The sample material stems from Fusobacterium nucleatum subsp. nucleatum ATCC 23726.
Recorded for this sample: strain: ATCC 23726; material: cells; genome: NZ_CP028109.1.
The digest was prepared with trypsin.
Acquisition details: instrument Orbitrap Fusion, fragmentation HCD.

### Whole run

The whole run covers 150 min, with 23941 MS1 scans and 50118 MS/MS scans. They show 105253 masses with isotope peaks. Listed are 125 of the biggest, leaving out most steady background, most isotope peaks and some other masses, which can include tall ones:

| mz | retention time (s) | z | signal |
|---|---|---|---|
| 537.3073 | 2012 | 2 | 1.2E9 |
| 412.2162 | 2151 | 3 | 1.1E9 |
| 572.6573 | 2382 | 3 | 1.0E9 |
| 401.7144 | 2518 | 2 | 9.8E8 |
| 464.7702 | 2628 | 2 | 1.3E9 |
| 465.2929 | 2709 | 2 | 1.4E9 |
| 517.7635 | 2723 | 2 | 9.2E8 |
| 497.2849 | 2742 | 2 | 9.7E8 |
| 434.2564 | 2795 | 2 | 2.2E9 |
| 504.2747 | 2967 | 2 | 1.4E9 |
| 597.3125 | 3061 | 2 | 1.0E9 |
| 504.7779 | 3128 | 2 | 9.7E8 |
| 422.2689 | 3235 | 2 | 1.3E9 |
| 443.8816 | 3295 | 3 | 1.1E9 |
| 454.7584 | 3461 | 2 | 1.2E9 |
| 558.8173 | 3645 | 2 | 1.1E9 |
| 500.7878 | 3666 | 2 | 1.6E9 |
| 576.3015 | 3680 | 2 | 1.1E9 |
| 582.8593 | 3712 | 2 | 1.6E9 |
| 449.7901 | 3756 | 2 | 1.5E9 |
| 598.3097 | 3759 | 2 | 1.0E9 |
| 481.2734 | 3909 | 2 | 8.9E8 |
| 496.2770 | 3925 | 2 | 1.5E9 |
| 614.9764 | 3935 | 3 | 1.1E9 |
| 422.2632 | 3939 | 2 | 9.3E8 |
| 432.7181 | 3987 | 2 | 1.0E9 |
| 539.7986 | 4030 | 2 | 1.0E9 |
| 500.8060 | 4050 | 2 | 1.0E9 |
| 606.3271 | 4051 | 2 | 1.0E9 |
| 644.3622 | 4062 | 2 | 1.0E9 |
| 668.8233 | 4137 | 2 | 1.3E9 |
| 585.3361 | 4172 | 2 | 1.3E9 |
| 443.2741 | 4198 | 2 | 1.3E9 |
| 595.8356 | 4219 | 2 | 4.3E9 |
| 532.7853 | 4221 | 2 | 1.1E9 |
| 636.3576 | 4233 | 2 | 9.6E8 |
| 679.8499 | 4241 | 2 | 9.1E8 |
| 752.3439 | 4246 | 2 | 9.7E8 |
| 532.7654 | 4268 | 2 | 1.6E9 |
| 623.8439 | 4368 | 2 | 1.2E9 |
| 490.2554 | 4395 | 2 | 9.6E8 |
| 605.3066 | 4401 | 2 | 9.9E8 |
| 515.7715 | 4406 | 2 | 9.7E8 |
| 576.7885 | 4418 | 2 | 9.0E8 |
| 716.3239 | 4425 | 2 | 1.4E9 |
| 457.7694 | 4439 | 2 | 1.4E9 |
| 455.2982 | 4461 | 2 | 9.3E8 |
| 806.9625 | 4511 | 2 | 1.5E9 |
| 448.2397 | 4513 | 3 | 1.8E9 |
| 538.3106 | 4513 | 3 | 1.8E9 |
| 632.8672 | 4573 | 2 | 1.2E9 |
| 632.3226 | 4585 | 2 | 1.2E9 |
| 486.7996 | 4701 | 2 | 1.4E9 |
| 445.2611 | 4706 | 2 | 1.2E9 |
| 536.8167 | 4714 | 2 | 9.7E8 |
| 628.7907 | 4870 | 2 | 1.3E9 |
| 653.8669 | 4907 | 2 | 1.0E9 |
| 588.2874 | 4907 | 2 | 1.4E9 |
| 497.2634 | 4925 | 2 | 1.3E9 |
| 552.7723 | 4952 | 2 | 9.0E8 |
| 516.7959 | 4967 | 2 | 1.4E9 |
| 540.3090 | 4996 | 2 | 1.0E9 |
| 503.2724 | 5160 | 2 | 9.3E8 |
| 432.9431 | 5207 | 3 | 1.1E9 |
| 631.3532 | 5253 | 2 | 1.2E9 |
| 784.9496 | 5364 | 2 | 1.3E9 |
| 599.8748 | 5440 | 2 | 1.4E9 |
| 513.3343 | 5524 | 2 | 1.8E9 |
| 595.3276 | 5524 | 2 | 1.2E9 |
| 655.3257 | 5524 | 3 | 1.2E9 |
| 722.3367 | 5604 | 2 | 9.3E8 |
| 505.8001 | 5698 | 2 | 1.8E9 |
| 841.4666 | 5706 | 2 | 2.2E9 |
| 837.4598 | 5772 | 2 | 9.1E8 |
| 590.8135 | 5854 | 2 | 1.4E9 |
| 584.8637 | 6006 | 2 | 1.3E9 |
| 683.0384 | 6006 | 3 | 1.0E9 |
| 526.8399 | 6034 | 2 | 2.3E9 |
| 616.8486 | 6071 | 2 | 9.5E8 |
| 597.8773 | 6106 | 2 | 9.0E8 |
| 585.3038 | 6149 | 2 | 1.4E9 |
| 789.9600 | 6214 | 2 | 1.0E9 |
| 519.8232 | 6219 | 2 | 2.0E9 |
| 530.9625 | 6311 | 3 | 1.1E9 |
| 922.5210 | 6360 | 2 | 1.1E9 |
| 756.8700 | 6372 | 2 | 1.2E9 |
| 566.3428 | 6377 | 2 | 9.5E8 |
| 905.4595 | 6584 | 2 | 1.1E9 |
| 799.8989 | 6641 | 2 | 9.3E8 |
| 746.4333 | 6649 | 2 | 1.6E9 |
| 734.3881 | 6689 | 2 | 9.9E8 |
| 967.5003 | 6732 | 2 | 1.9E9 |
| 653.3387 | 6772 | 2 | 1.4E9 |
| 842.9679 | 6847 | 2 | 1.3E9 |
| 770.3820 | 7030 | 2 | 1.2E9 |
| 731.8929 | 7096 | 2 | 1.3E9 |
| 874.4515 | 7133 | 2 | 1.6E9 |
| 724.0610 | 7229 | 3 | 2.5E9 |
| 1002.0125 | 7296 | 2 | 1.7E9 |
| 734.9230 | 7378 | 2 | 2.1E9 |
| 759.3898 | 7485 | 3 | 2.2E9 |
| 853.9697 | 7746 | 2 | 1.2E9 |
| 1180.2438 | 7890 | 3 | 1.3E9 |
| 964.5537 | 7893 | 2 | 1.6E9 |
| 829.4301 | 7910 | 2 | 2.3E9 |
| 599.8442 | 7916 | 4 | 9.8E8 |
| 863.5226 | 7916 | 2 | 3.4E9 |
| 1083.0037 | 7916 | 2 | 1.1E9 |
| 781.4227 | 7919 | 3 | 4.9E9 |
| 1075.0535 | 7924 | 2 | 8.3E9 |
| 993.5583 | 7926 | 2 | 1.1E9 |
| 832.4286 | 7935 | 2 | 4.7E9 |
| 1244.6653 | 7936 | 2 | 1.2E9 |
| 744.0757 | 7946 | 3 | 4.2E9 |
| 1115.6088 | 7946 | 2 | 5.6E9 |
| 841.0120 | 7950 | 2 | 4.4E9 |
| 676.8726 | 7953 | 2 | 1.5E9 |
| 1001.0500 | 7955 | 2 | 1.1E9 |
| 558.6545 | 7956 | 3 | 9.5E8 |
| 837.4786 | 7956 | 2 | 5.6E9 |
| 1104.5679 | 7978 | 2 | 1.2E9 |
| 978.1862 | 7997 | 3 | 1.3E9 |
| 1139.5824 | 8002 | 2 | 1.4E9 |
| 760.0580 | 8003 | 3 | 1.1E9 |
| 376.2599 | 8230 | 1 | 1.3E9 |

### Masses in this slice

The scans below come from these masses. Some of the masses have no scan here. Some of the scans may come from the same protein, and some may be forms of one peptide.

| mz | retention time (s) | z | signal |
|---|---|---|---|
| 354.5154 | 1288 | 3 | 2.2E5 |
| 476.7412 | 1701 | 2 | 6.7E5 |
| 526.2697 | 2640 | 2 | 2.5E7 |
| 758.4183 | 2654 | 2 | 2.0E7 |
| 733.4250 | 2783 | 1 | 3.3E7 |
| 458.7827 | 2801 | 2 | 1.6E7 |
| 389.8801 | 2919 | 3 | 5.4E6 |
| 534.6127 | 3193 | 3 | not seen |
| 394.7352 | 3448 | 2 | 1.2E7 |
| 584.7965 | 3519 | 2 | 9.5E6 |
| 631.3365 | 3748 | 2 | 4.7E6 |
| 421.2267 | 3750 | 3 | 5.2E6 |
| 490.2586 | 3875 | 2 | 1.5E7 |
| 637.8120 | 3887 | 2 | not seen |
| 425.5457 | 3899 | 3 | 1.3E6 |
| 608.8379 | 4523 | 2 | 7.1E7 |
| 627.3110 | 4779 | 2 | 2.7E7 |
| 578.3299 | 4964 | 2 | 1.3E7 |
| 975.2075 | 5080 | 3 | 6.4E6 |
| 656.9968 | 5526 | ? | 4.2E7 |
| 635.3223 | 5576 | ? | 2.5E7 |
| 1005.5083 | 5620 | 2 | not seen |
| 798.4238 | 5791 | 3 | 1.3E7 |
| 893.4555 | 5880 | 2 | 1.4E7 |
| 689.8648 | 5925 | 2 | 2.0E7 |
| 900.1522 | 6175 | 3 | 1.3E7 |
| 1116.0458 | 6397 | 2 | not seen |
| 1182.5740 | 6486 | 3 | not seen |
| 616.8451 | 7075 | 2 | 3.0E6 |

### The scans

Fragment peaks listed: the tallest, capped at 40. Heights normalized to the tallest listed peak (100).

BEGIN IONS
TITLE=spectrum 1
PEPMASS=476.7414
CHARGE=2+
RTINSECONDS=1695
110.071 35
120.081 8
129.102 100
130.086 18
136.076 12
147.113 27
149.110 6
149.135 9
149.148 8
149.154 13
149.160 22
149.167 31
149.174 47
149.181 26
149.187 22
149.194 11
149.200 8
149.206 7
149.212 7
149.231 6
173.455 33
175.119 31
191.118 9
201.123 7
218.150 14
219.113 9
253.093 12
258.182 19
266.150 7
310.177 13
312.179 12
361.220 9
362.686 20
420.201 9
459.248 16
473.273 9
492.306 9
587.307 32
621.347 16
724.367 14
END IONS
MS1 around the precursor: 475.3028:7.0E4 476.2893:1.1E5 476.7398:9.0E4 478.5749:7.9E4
Proposed sequence: IDHQFHR, 99%
Ion assignments:
ion	m/z
immonium H	110.071
immonium F	120.081
y1	175.119
a2	201.123
y2	312.179
y5²⁺	362.686
y6²⁺	420.201
y3	459.248
y4	587.307
y5	724.367

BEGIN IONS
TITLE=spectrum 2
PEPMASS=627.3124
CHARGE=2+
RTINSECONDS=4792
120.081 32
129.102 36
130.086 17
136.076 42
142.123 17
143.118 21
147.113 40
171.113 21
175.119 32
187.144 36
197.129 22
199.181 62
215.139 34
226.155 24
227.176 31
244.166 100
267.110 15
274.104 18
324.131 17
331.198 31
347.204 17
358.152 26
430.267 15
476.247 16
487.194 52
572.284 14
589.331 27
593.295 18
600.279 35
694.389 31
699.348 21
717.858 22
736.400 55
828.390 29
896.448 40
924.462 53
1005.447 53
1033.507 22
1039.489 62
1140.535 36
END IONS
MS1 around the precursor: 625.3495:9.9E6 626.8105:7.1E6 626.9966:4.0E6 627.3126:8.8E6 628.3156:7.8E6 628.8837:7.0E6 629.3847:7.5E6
Proposed sequence: ITDGMFLETAR, 99%
Ion assignments:
ion	m/z
immonium F	120.081
y1	175.119
a2	187.144
b2-H2O	197.129
b2	215.139
int TDG	274.104
y3	347.204
y4	476.247
y5	589.331
y6	736.400
y8	924.462
y9	1039.489
y10	1140.535
Another precursor seems to contribute: YGHEIVEIEPERVNYMDVSPK (4+), giving y1 147.113, y2 244.166, y3 331.198, b3 358.152, y4 430.267, b4 487.194, b5 600.279, b6 699.348, b7 828.390

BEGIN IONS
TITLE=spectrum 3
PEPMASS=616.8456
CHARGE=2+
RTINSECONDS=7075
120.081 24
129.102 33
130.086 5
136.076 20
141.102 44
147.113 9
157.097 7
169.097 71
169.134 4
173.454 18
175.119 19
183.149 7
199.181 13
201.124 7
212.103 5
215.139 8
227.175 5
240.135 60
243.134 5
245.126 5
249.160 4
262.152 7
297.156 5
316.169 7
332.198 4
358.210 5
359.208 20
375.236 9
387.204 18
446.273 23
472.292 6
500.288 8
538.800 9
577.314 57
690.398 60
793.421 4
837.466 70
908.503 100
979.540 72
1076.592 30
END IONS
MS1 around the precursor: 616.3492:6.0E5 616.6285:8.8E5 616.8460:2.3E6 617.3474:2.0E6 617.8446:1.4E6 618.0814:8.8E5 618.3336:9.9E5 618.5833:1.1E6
Proposed sequence: GVPAAFLMALSR, 99%
Ion assignments:
ion	m/z
immonium F	120.081
a2	129.102
int PA-CO	141.102
b2	157.097
int PA	169.097
y1	175.119
int LS	201.124
int PAA	240.135
y2-NH3	245.126
y2	262.152
int LMA	316.169
int AFL	332.198
y3-NH3	358.210
y3	375.236
int PAAF	387.204
y4	446.273
int PAAFL	500.288
y10²⁺	538.800
y5	577.314
y6	690.398
y7	837.466
y8	908.503
y9	979.540
y10	1076.592

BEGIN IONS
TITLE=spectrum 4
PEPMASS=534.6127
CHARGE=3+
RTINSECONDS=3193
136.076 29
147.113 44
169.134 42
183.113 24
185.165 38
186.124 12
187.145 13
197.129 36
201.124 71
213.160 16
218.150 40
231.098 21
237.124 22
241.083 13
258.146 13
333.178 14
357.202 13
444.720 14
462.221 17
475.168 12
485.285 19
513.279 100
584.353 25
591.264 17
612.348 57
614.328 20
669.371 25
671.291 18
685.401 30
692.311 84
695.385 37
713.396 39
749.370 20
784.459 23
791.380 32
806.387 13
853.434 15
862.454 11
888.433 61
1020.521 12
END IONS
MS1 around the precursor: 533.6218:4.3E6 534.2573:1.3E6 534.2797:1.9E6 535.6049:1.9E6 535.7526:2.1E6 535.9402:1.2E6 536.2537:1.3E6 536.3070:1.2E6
Proposed sequence: GRGIEVTPVTEEDAK via the M+1 peak, 99%
Ion assignments:
ion	m/z
y1	147.113
int PV-CO	169.134
int PV	197.129
y2-NH3	201.124
y2	218.150
int TE	231.098
y3	333.178
b7²⁺	357.202
y8²⁺	444.720
y4	462.221
int TEED	475.168
a5	485.285
b5	513.279
a6	584.353
y5	591.264
b6	612.348
int PVTEED	671.291
a7	685.401
y6	692.311
b7-H2O	695.385
b7	713.396
y7	791.380
y8	888.433

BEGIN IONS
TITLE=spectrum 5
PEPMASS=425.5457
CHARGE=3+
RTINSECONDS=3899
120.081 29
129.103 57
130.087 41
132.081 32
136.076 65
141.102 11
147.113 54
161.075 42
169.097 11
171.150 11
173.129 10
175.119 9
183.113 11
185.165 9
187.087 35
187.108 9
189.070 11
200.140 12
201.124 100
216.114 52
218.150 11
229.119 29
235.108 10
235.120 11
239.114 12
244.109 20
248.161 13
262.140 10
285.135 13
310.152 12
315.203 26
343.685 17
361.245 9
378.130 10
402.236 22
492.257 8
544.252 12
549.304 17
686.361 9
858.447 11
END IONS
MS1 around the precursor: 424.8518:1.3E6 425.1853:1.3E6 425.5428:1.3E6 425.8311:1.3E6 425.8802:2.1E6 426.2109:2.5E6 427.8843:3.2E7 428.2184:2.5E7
Proposed sequence: GMDIATHFSPAK, 99%
Ion assignments:
ion	m/z
immonium F	120.081
y1-H2O	129.103
y1-NH3	130.087
int PA-CO	141.102
y1	147.113
a2	161.075
int PA	169.097
b2	189.070
y2-H2O	200.140
y2-NH3	201.124
y2	218.150
int DI	229.119
int FS	235.108
int TH	239.114
int HF	285.135
int ATH	310.152
y3	315.203
y6²⁺	343.685
y4	402.236
y5	549.304
y6	686.361
y8	858.447

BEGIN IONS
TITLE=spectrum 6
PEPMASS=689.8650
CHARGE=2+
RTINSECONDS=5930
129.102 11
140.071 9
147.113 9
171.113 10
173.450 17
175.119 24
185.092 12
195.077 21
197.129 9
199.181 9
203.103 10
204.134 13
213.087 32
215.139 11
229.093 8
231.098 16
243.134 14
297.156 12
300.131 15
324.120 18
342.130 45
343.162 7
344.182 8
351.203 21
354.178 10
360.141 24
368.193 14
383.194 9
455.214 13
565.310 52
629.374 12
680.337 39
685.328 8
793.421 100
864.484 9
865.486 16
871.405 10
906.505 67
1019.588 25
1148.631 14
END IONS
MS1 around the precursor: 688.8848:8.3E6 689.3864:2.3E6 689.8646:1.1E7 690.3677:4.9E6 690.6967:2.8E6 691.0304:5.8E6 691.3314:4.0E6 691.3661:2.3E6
Proposed sequence: ETELILDNYLR, 99%
Ion assignments:
ion	m/z
y1	175.119
a2	203.103
b2-H2O	213.087
int EL-CO	215.139
b2	231.098
int EL	243.134
b3-H2O	342.130
int LDN	343.162
int TEL	344.182
b3	360.141
b4-H2O	455.214
y4	565.310
y5	680.337
y6	793.421
y7	906.505
y8	1019.588
y9	1148.631

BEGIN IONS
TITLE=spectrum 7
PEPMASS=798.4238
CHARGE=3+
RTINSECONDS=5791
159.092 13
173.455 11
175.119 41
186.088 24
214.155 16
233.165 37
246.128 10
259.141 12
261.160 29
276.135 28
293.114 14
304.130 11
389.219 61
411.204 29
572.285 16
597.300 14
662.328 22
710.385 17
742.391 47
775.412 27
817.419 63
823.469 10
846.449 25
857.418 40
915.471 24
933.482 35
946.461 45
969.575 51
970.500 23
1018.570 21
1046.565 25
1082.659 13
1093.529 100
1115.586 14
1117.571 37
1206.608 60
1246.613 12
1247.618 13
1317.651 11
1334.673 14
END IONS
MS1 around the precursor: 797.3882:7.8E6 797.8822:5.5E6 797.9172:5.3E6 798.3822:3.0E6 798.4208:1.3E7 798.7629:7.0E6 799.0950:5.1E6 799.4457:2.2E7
Proposed sequence: unassigned
Seems to contain ions of: ANYEFIDGIAYYR (2+), giving y1 175.119, b2 186.088, y4 572.285, y6 742.391, y7 857.418, y8 970.500, y9 1117.571, y10 1246.613

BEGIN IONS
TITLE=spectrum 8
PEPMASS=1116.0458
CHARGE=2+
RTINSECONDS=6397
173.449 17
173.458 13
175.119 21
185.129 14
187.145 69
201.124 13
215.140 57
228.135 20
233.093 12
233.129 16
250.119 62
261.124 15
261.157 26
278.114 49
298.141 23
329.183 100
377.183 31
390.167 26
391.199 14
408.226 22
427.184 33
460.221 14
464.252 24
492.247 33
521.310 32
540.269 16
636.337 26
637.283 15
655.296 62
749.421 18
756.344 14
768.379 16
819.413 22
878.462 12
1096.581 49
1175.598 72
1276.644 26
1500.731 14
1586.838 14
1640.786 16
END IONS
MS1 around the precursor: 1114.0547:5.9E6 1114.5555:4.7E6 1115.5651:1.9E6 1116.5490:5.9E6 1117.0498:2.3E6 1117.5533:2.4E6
Proposed sequence: TINYVSNYTPAEELDLFNK, 99%
Ion assignments:
ion	m/z
a2	187.145
b2	215.140
int IN	228.135
int NY-CO	250.119
y2	261.157
int NY	278.114
int PAE	298.141
b3	329.183
int NYV	377.183
y3-NH3	391.199
y3	408.226
int PAEE	427.184
a4	464.252
b4	492.247
y4	521.310
int PAEEL	540.269
y5	636.337
int PAEELD	655.296
y6	749.421
y13-H2O²⁺	768.379
y7	878.462
y10	1175.598
y11	1276.644
y14	1640.786

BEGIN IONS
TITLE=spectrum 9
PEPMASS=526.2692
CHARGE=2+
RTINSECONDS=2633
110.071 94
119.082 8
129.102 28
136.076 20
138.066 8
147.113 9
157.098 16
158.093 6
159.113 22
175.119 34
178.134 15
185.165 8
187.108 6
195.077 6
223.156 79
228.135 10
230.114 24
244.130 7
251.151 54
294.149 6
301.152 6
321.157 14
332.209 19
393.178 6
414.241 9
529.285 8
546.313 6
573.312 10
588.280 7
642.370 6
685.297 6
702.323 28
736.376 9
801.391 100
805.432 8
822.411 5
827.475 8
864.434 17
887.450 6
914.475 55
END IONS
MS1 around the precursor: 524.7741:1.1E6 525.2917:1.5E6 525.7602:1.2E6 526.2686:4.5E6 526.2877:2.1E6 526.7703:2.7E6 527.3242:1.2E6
Proposed sequence: HLVNSYYR, 99%
Ion assignments:
ion	m/z
immonium H	110.071
immonium Y	136.076
y1-NH3	158.093
y1	175.119
a2	223.156
b2	251.151
int VNS	301.152
y2-NH3	321.157
b3-H2O	332.209
y4	588.280
y5-NH3	685.297
y5	702.323
y6	801.391
y7	914.475

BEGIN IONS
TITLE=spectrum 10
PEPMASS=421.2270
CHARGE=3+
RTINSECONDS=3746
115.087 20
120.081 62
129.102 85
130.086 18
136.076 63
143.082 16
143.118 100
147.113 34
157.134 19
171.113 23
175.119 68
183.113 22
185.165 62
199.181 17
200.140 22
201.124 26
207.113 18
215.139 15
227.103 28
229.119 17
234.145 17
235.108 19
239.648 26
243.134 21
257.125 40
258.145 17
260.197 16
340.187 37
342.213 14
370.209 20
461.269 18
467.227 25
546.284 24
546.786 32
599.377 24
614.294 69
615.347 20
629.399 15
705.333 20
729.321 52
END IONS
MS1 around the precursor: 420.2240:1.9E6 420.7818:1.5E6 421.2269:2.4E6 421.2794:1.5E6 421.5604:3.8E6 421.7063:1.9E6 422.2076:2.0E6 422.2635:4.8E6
Proposed sequence: AVAANIEDRFR, 90%
Ion assignments:
ion	m/z
immonium F	120.081
a2	143.118
b2	171.113
y1	175.119
y3²⁺	239.648
int AAN	257.125
int AANI	370.209
y3-NH3	461.269
y9²⁺	546.284
y9²⁺ 13C	546.786
y5-NH3	705.333

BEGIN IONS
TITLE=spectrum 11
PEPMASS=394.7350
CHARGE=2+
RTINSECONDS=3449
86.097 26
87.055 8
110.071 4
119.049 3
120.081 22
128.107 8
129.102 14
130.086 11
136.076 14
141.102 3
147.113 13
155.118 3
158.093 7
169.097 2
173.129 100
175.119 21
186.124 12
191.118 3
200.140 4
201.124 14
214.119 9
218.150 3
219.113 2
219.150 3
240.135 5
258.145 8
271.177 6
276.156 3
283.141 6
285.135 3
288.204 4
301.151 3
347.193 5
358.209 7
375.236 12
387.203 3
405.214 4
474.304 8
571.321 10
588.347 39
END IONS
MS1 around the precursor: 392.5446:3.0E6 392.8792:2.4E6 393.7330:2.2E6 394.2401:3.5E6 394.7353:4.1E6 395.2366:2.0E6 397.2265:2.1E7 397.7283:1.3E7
Proposed sequence: SINVSLR, 99%
Ion assignments:
ion	m/z
immonium L/I	86.097
immonium N	87.055
y1-NH3	158.093
a2	173.129
y1	175.119
int NV-CO	186.124
b2	201.124
int NV	214.119
y2-NH3	271.177
int NVS-H2O	283.141
y2	288.204
int NVS	301.151
y3-NH3	358.209
y3	375.236
y4	474.304
y5-NH3	571.321
y5	588.347

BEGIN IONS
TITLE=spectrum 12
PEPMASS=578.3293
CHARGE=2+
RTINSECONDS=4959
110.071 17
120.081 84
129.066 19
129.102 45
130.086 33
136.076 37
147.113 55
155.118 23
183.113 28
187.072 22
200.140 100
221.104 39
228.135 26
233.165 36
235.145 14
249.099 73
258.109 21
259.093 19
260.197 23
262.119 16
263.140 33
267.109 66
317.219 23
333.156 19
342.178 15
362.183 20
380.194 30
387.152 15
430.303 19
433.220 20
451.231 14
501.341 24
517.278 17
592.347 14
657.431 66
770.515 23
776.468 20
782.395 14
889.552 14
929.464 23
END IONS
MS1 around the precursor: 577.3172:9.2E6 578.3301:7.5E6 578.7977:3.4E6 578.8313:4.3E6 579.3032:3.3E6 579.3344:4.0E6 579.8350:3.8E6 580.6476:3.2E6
Proposed sequence: EHLAIFNAIK, 99%
Ion assignments:
ion	m/z
immonium H	110.071
immonium F	120.081
y1-H2O	129.102
y1-NH3	130.086
y1	147.113
b2-H2O	249.099
y2	260.197
b2	267.109
int FNA	333.156
b3-H2O	362.183
b3	380.194
b4-H2O	433.220
b4	451.231
y5	592.347
y7	776.468
y8	889.552
Another precursor seems to contribute: AGEEIGVALGIK (2+), giving b2 129.066, b3 258.109, y3 317.219, b4 387.152, y4 430.303, y5 501.341, y7 657.431, y8 770.515

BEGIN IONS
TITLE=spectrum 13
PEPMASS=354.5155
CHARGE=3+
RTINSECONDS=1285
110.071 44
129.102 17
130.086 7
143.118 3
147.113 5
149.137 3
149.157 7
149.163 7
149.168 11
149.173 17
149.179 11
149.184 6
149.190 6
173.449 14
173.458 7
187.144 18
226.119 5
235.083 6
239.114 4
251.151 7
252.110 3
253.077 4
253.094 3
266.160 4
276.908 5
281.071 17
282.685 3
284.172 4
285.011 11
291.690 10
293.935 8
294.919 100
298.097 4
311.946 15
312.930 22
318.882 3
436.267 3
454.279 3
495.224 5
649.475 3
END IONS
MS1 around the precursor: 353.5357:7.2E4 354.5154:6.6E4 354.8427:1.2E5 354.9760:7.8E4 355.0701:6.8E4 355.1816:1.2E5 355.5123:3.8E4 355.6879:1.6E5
Proposed sequence: unidentified

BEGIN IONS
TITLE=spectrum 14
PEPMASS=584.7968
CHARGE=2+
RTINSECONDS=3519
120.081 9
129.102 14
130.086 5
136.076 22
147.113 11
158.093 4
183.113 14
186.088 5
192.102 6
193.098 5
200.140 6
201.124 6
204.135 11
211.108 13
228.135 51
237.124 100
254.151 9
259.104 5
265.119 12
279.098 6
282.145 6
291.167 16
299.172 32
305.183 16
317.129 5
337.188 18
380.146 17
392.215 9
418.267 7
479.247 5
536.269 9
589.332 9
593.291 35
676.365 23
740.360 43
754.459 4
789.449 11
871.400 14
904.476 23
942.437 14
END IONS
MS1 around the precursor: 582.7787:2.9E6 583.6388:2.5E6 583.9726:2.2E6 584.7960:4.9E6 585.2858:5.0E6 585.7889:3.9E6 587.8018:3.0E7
Proposed sequence: TYDLSGNIGTK, 99%
Ion assignments:
ion	m/z
y1-H2O	129.102
y1-NH3	130.086
immonium Y	136.076
y1	147.113
int LS-H2O	183.113
int LS	201.124
a2	237.124
int SGN	259.104
b2	265.119
int YD	279.098
y3	305.183
b3	380.146
y4	418.267
y6	589.332
y7	676.365
y8	789.449
y9	904.476
Another precursor seems to contribute: LNAMFGGSTSGK (2+), giving y2 204.135, b2 228.135, y3 291.167, b3 299.172, y4 392.215, y5 479.247, y6 536.269, y7 593.291, y8 740.360, y9 871.400, y10 942.437

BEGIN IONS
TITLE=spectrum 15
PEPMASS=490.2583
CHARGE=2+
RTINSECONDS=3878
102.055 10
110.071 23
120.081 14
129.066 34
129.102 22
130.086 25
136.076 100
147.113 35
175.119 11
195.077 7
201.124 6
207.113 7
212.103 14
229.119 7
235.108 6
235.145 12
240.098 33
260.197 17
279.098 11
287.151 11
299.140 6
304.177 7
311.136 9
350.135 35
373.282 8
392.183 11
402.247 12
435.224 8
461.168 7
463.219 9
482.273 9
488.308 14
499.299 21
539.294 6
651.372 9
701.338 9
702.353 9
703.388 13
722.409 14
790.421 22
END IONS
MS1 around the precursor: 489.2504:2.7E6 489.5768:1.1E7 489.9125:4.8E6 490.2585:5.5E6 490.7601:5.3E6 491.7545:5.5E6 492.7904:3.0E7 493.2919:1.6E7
Proposed sequence: EQAYDLIK, 99%
Ion assignments:
ion	m/z
a1	102.055
y1-H2O	129.102
y1-NH3	130.086
immonium Y	136.076
y1	147.113
int DL-CO	201.124
int AY-CO	207.113
int DL	229.119
int AY	235.108
b2-H2O	240.098
y2	260.197
int YD	279.098
b3-H2O	311.136
int AYD	350.135
y3	373.282
int YDL	392.183
int AYDL	463.219
y4	488.308
y5	651.372
y6	722.409
Another precursor seems to contribute: VYYNHSGFPGGIR (3+), giving y1 175.119, y4 402.247, y5 499.299, y7 703.388, y8 790.421

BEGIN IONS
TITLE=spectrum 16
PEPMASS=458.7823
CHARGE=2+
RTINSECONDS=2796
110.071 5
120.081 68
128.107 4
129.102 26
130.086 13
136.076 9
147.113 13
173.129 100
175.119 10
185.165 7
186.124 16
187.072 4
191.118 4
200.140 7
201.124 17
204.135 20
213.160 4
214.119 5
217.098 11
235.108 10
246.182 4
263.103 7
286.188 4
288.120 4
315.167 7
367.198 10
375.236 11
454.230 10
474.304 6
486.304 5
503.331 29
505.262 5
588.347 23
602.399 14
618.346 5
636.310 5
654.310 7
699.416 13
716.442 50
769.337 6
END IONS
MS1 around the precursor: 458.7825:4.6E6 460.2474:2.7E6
Relative to scan 11, the neutral mass is about 128.09 Da heavier. Shared peaks include that scan's b2. Moved by the same mass: that scan's y3 to 503.331 (y4 here), y4 to 602.399 (y5 here), y5 to 716.442 (y6 here).
Proposed sequence: SINVSLRK, 98%
Ion assignments:
ion	m/z
y1-H2O	129.102
y1-NH3	130.086
y1	147.113
a2	173.129
int NV-CO	186.124
b2	201.124
int NV	214.119
y2-NH3	286.188
b3	315.167
y4-NH3	486.304
y4	503.331
y5	602.399
y6-NH3	699.416
y6	716.442
Another precursor seems to contribute: FDAESYGK (2+), giving y2 204.135, b2 263.103, y3 367.198, y4 454.230, y6 654.310, y7 769.337

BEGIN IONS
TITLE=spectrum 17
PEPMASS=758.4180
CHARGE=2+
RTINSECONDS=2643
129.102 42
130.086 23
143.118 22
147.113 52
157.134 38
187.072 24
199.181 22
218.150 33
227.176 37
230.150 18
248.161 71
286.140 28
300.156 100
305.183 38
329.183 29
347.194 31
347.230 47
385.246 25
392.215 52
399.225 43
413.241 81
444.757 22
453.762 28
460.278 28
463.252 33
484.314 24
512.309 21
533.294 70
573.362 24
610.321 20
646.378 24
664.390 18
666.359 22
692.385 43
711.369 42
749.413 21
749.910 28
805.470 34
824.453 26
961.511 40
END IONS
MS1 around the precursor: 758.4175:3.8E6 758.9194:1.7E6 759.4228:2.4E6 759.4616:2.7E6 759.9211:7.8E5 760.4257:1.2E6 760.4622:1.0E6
Proposed sequence: none found

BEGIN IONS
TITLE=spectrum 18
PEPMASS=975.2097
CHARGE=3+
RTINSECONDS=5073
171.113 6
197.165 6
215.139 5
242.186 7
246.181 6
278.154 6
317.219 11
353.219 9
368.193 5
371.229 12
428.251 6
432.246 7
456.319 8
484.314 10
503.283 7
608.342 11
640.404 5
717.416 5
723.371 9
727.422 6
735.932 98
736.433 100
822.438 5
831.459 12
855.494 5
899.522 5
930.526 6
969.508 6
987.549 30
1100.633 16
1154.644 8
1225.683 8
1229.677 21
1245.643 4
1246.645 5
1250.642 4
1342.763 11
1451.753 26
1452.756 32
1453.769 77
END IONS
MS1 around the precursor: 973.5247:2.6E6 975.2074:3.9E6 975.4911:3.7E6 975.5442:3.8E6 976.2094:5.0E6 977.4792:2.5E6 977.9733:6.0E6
Proposed sequence: unidentified

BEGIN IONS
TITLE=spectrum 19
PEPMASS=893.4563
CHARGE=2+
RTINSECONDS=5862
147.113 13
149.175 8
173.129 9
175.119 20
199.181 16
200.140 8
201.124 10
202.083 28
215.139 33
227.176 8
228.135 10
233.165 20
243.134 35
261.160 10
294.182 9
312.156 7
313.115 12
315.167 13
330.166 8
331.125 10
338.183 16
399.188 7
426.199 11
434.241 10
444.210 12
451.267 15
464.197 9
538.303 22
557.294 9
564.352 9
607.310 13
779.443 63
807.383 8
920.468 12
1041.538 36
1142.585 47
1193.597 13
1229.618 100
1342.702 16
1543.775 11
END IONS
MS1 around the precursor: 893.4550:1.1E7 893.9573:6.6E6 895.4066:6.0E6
Proposed sequence: LESNLSTFDSQLLYR, 99%
Ion assignments:
ion	m/z
int LS-CO	173.129
y1	175.119
int LL-CO	199.181
int NL-CO	200.140
int LS	201.124
int SN	202.083
a2	215.139
int LL	227.176
int NL	228.135
b2	243.134
b3-H2O	312.156
int ESN-H2O	313.115
int SNL	315.167
b3	330.166
int ESN	331.125
y2	338.183
b4-H2O	426.199
y3-NH3	434.241
b4	444.210
y3	451.267
b5	557.294
y4	564.352
y6	779.443
y8	1041.538
y9	1142.585
y10	1229.618
y11	1342.702
y13	1543.775

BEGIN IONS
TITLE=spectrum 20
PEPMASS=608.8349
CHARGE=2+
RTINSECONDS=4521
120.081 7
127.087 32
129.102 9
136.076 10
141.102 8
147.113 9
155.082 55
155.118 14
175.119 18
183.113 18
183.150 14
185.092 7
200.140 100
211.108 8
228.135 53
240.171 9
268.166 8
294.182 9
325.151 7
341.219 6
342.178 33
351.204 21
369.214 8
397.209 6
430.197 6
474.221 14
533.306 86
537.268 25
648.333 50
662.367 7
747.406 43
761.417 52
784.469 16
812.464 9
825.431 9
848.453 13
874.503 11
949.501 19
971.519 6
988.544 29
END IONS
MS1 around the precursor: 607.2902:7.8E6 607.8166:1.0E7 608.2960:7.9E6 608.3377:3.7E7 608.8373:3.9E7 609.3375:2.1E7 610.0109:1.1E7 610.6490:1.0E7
Proposed sequence: GPITTPIGEGFK, 99%
Ion assignments:
ion	m/z
immonium F	120.081
a2	127.087
y1-H2O	129.102
y1	147.113
b2	155.082
a3	240.171
b3	268.166
y2	294.182
a4	341.219
y3	351.204
b4	369.214
int PIGE	397.209
y5	537.268
y7	747.406
y8	848.453
y9	949.501

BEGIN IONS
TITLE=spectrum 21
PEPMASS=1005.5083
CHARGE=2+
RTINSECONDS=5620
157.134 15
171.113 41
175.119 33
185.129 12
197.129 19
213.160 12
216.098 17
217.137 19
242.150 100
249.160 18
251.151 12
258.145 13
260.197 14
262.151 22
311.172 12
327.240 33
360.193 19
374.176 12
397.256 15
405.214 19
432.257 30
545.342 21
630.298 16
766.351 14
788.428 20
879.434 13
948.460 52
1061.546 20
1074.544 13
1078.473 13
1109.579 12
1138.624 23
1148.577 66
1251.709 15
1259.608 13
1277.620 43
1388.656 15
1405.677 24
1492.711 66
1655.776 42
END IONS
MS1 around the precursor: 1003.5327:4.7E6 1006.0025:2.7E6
Proposed sequence: IGAIYSQESIC[Carbamidomethyl]NELGISR, 90%
Ion assignments:
ion	m/z
int AI-CO	157.134
b2	171.113
y1	175.119
int AI	185.129
int SQ	216.098
b3	242.150
int GIS	258.145
y2	262.151
int GAIY	405.214
y4	432.257
y5	545.342
y7	788.428
y8	948.460
y9	1061.546
y10	1148.577
y11-H2O	1259.608
y11	1277.620
y12-NH3	1388.656
y12	1405.677
y13	1492.711
y14	1655.776

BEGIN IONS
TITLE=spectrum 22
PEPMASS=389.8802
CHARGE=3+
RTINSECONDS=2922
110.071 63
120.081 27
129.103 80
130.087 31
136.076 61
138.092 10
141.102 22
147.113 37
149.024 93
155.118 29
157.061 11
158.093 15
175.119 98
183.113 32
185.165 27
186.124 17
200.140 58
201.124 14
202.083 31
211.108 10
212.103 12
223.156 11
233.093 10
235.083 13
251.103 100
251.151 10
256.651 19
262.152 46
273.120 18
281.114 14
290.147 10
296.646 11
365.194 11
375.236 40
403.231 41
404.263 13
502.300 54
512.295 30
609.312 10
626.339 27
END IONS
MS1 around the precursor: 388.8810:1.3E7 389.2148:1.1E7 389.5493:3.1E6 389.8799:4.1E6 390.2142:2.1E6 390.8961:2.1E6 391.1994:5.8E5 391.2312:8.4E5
Proposed sequence: NLSNLNHISR, 99%
Ion assignments:
ion	m/z
immonium H	110.071
y1-NH3	158.093
y1	175.119
a2	200.140
b2-NH3	211.108
y4²⁺	256.651
y2	262.152
int LNH	365.194
y3	375.236
y4	512.295
y5-NH3	609.312
y5	626.339

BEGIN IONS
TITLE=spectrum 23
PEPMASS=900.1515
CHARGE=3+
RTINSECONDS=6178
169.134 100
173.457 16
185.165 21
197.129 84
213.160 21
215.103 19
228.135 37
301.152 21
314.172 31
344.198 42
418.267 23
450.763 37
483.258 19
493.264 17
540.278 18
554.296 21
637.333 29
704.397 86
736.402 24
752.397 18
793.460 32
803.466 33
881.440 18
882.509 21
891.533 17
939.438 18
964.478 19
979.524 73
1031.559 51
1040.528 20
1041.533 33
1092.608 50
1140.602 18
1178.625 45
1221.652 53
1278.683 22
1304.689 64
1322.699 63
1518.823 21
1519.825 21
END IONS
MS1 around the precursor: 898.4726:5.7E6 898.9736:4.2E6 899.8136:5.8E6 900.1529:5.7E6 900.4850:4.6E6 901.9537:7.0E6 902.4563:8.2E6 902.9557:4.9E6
Proposed sequence: no reliable match
Seems to contain ions of: AGVITTLHGEIETPVFMPVGTQATVK (3+), giving b3 228.135, y4 418.267, y7 704.397, b8 793.460, y8 803.466, b10 979.524, y10 1031.559, b11 1092.608, y11 1178.625, b12 1221.652, b13 1322.699, b15 1518.823

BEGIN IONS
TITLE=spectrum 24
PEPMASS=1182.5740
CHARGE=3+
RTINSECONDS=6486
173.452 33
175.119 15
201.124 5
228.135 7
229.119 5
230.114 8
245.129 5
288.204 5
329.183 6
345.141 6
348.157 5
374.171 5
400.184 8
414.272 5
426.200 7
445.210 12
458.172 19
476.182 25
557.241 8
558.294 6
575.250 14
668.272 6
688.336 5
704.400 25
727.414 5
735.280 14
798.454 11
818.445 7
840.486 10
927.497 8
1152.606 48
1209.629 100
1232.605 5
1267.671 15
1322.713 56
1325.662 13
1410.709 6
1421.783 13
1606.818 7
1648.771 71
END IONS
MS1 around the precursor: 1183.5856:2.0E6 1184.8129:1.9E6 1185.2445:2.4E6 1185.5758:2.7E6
Proposed sequence: not identified

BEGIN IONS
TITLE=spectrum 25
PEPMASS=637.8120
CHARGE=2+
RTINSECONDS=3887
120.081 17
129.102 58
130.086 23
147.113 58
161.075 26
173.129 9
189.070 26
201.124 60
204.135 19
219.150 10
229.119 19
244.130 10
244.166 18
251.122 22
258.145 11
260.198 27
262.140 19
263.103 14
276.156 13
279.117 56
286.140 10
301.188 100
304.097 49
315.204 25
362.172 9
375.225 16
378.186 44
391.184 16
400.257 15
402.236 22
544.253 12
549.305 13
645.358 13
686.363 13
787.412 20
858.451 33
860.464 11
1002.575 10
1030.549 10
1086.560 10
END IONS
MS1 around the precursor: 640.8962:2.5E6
The same neutral mass as scan 5, in a different charge state and at about the same time. Recurring here: scan 5's b2, y1, y3, y4, y5, y6 and y8.
Proposed sequence: GMDIATHFSPAK, 99%
Ion assignments:
ion	m/z
immonium F	120.081
y1-H2O	129.102
y1-NH3	130.086
y1	147.113
a2	161.075
b2	189.070
y2-NH3	201.124
int DI	229.119
b3	304.097
y3	315.204
y4	402.236
y5	549.305
y6	686.363
y7	787.412
y8	858.451
y10	1086.560

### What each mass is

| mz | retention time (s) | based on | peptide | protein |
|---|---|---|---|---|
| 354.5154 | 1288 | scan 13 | unlabelled | - |
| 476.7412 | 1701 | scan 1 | IDHQFHR | FCD domain protein (D5REB9) |
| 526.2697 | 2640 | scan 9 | HLVNSYYR | FCD domain protein (D5REB9) |
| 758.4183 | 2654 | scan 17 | unlabelled | - |
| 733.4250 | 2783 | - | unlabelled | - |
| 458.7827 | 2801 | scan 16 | SINVSLRK | icd |
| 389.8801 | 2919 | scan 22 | NLSNLNHISR | rsbU |
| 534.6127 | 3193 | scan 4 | GRGIEVTPVTEEDAK via the M+1 peak | FCD domain protein (D5REB9) |
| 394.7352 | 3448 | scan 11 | SINVSLR | icd |
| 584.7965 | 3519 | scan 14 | TYDLSGNIGTK | icd |
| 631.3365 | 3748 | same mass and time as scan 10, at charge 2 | AVAANIEDRFR | Efflux ABC transporter, permease protein (D5RDQ6) |
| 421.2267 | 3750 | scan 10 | AVAANIEDRFR | Efflux ABC transporter, permease protein (D5RDQ6) |
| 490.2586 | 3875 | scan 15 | EQAYDLIK | FCD domain protein (D5REB9) |
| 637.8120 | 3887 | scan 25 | GMDIATHFSPAK | rsbU |
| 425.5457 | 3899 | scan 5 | GMDIATHFSPAK | rsbU |
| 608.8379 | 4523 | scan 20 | GPITTPIGEGFK | icd |
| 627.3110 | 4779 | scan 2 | ITDGMFLETAR | icd |
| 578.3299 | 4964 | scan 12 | EHLAIFNAIK | FCD domain protein (D5REB9) |
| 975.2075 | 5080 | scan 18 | unlabelled | - |
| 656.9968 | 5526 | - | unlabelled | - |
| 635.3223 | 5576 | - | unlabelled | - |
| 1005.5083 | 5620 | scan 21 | IGAIYSQESIC[Carbamidomethyl]NELGISR | FCD domain protein (D5REB9) |
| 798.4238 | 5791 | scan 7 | unlabelled | - |
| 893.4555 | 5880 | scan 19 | LESNLSTFDSQLLYR | FCD domain protein (D5REB9) |
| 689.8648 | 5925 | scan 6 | ETELILDNYLR | FCD domain protein (D5REB9) |
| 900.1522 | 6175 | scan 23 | unlabelled | - |
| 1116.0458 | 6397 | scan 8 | TINYVSNYTPAEELDLFNK | rsbU |
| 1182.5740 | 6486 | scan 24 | unlabelled | - |
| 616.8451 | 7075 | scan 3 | GVPAAFLMALSR | rsbU |

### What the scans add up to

- Scans 1, 4, 6, 9, 12, 15, 19 and 21: 8 peptides of FCD domain protein (HMPREF0397_1554, D5REB9). These scans cover residues 20-27, 37-54, 75-89, 125-146, 160-170, 189-198 and 212-219 of its 235 residues.
- Scans 2, 11, 14, 16 and 20: 5 peptides of Putative isocitrate dehydrogenase, NAD-dependent (icd, D5RBR5). These scans cover residues 67-86, 178-188 and 313-323 of its 333 residues.
- Scans 3, 5, 8, 22 and 25: 4 peptides of Stage II sporulation protein E (rsbU, D5RCK9). These scans cover residues 112-121, 290-301, 328-339 and 344-362 of its 507 residues.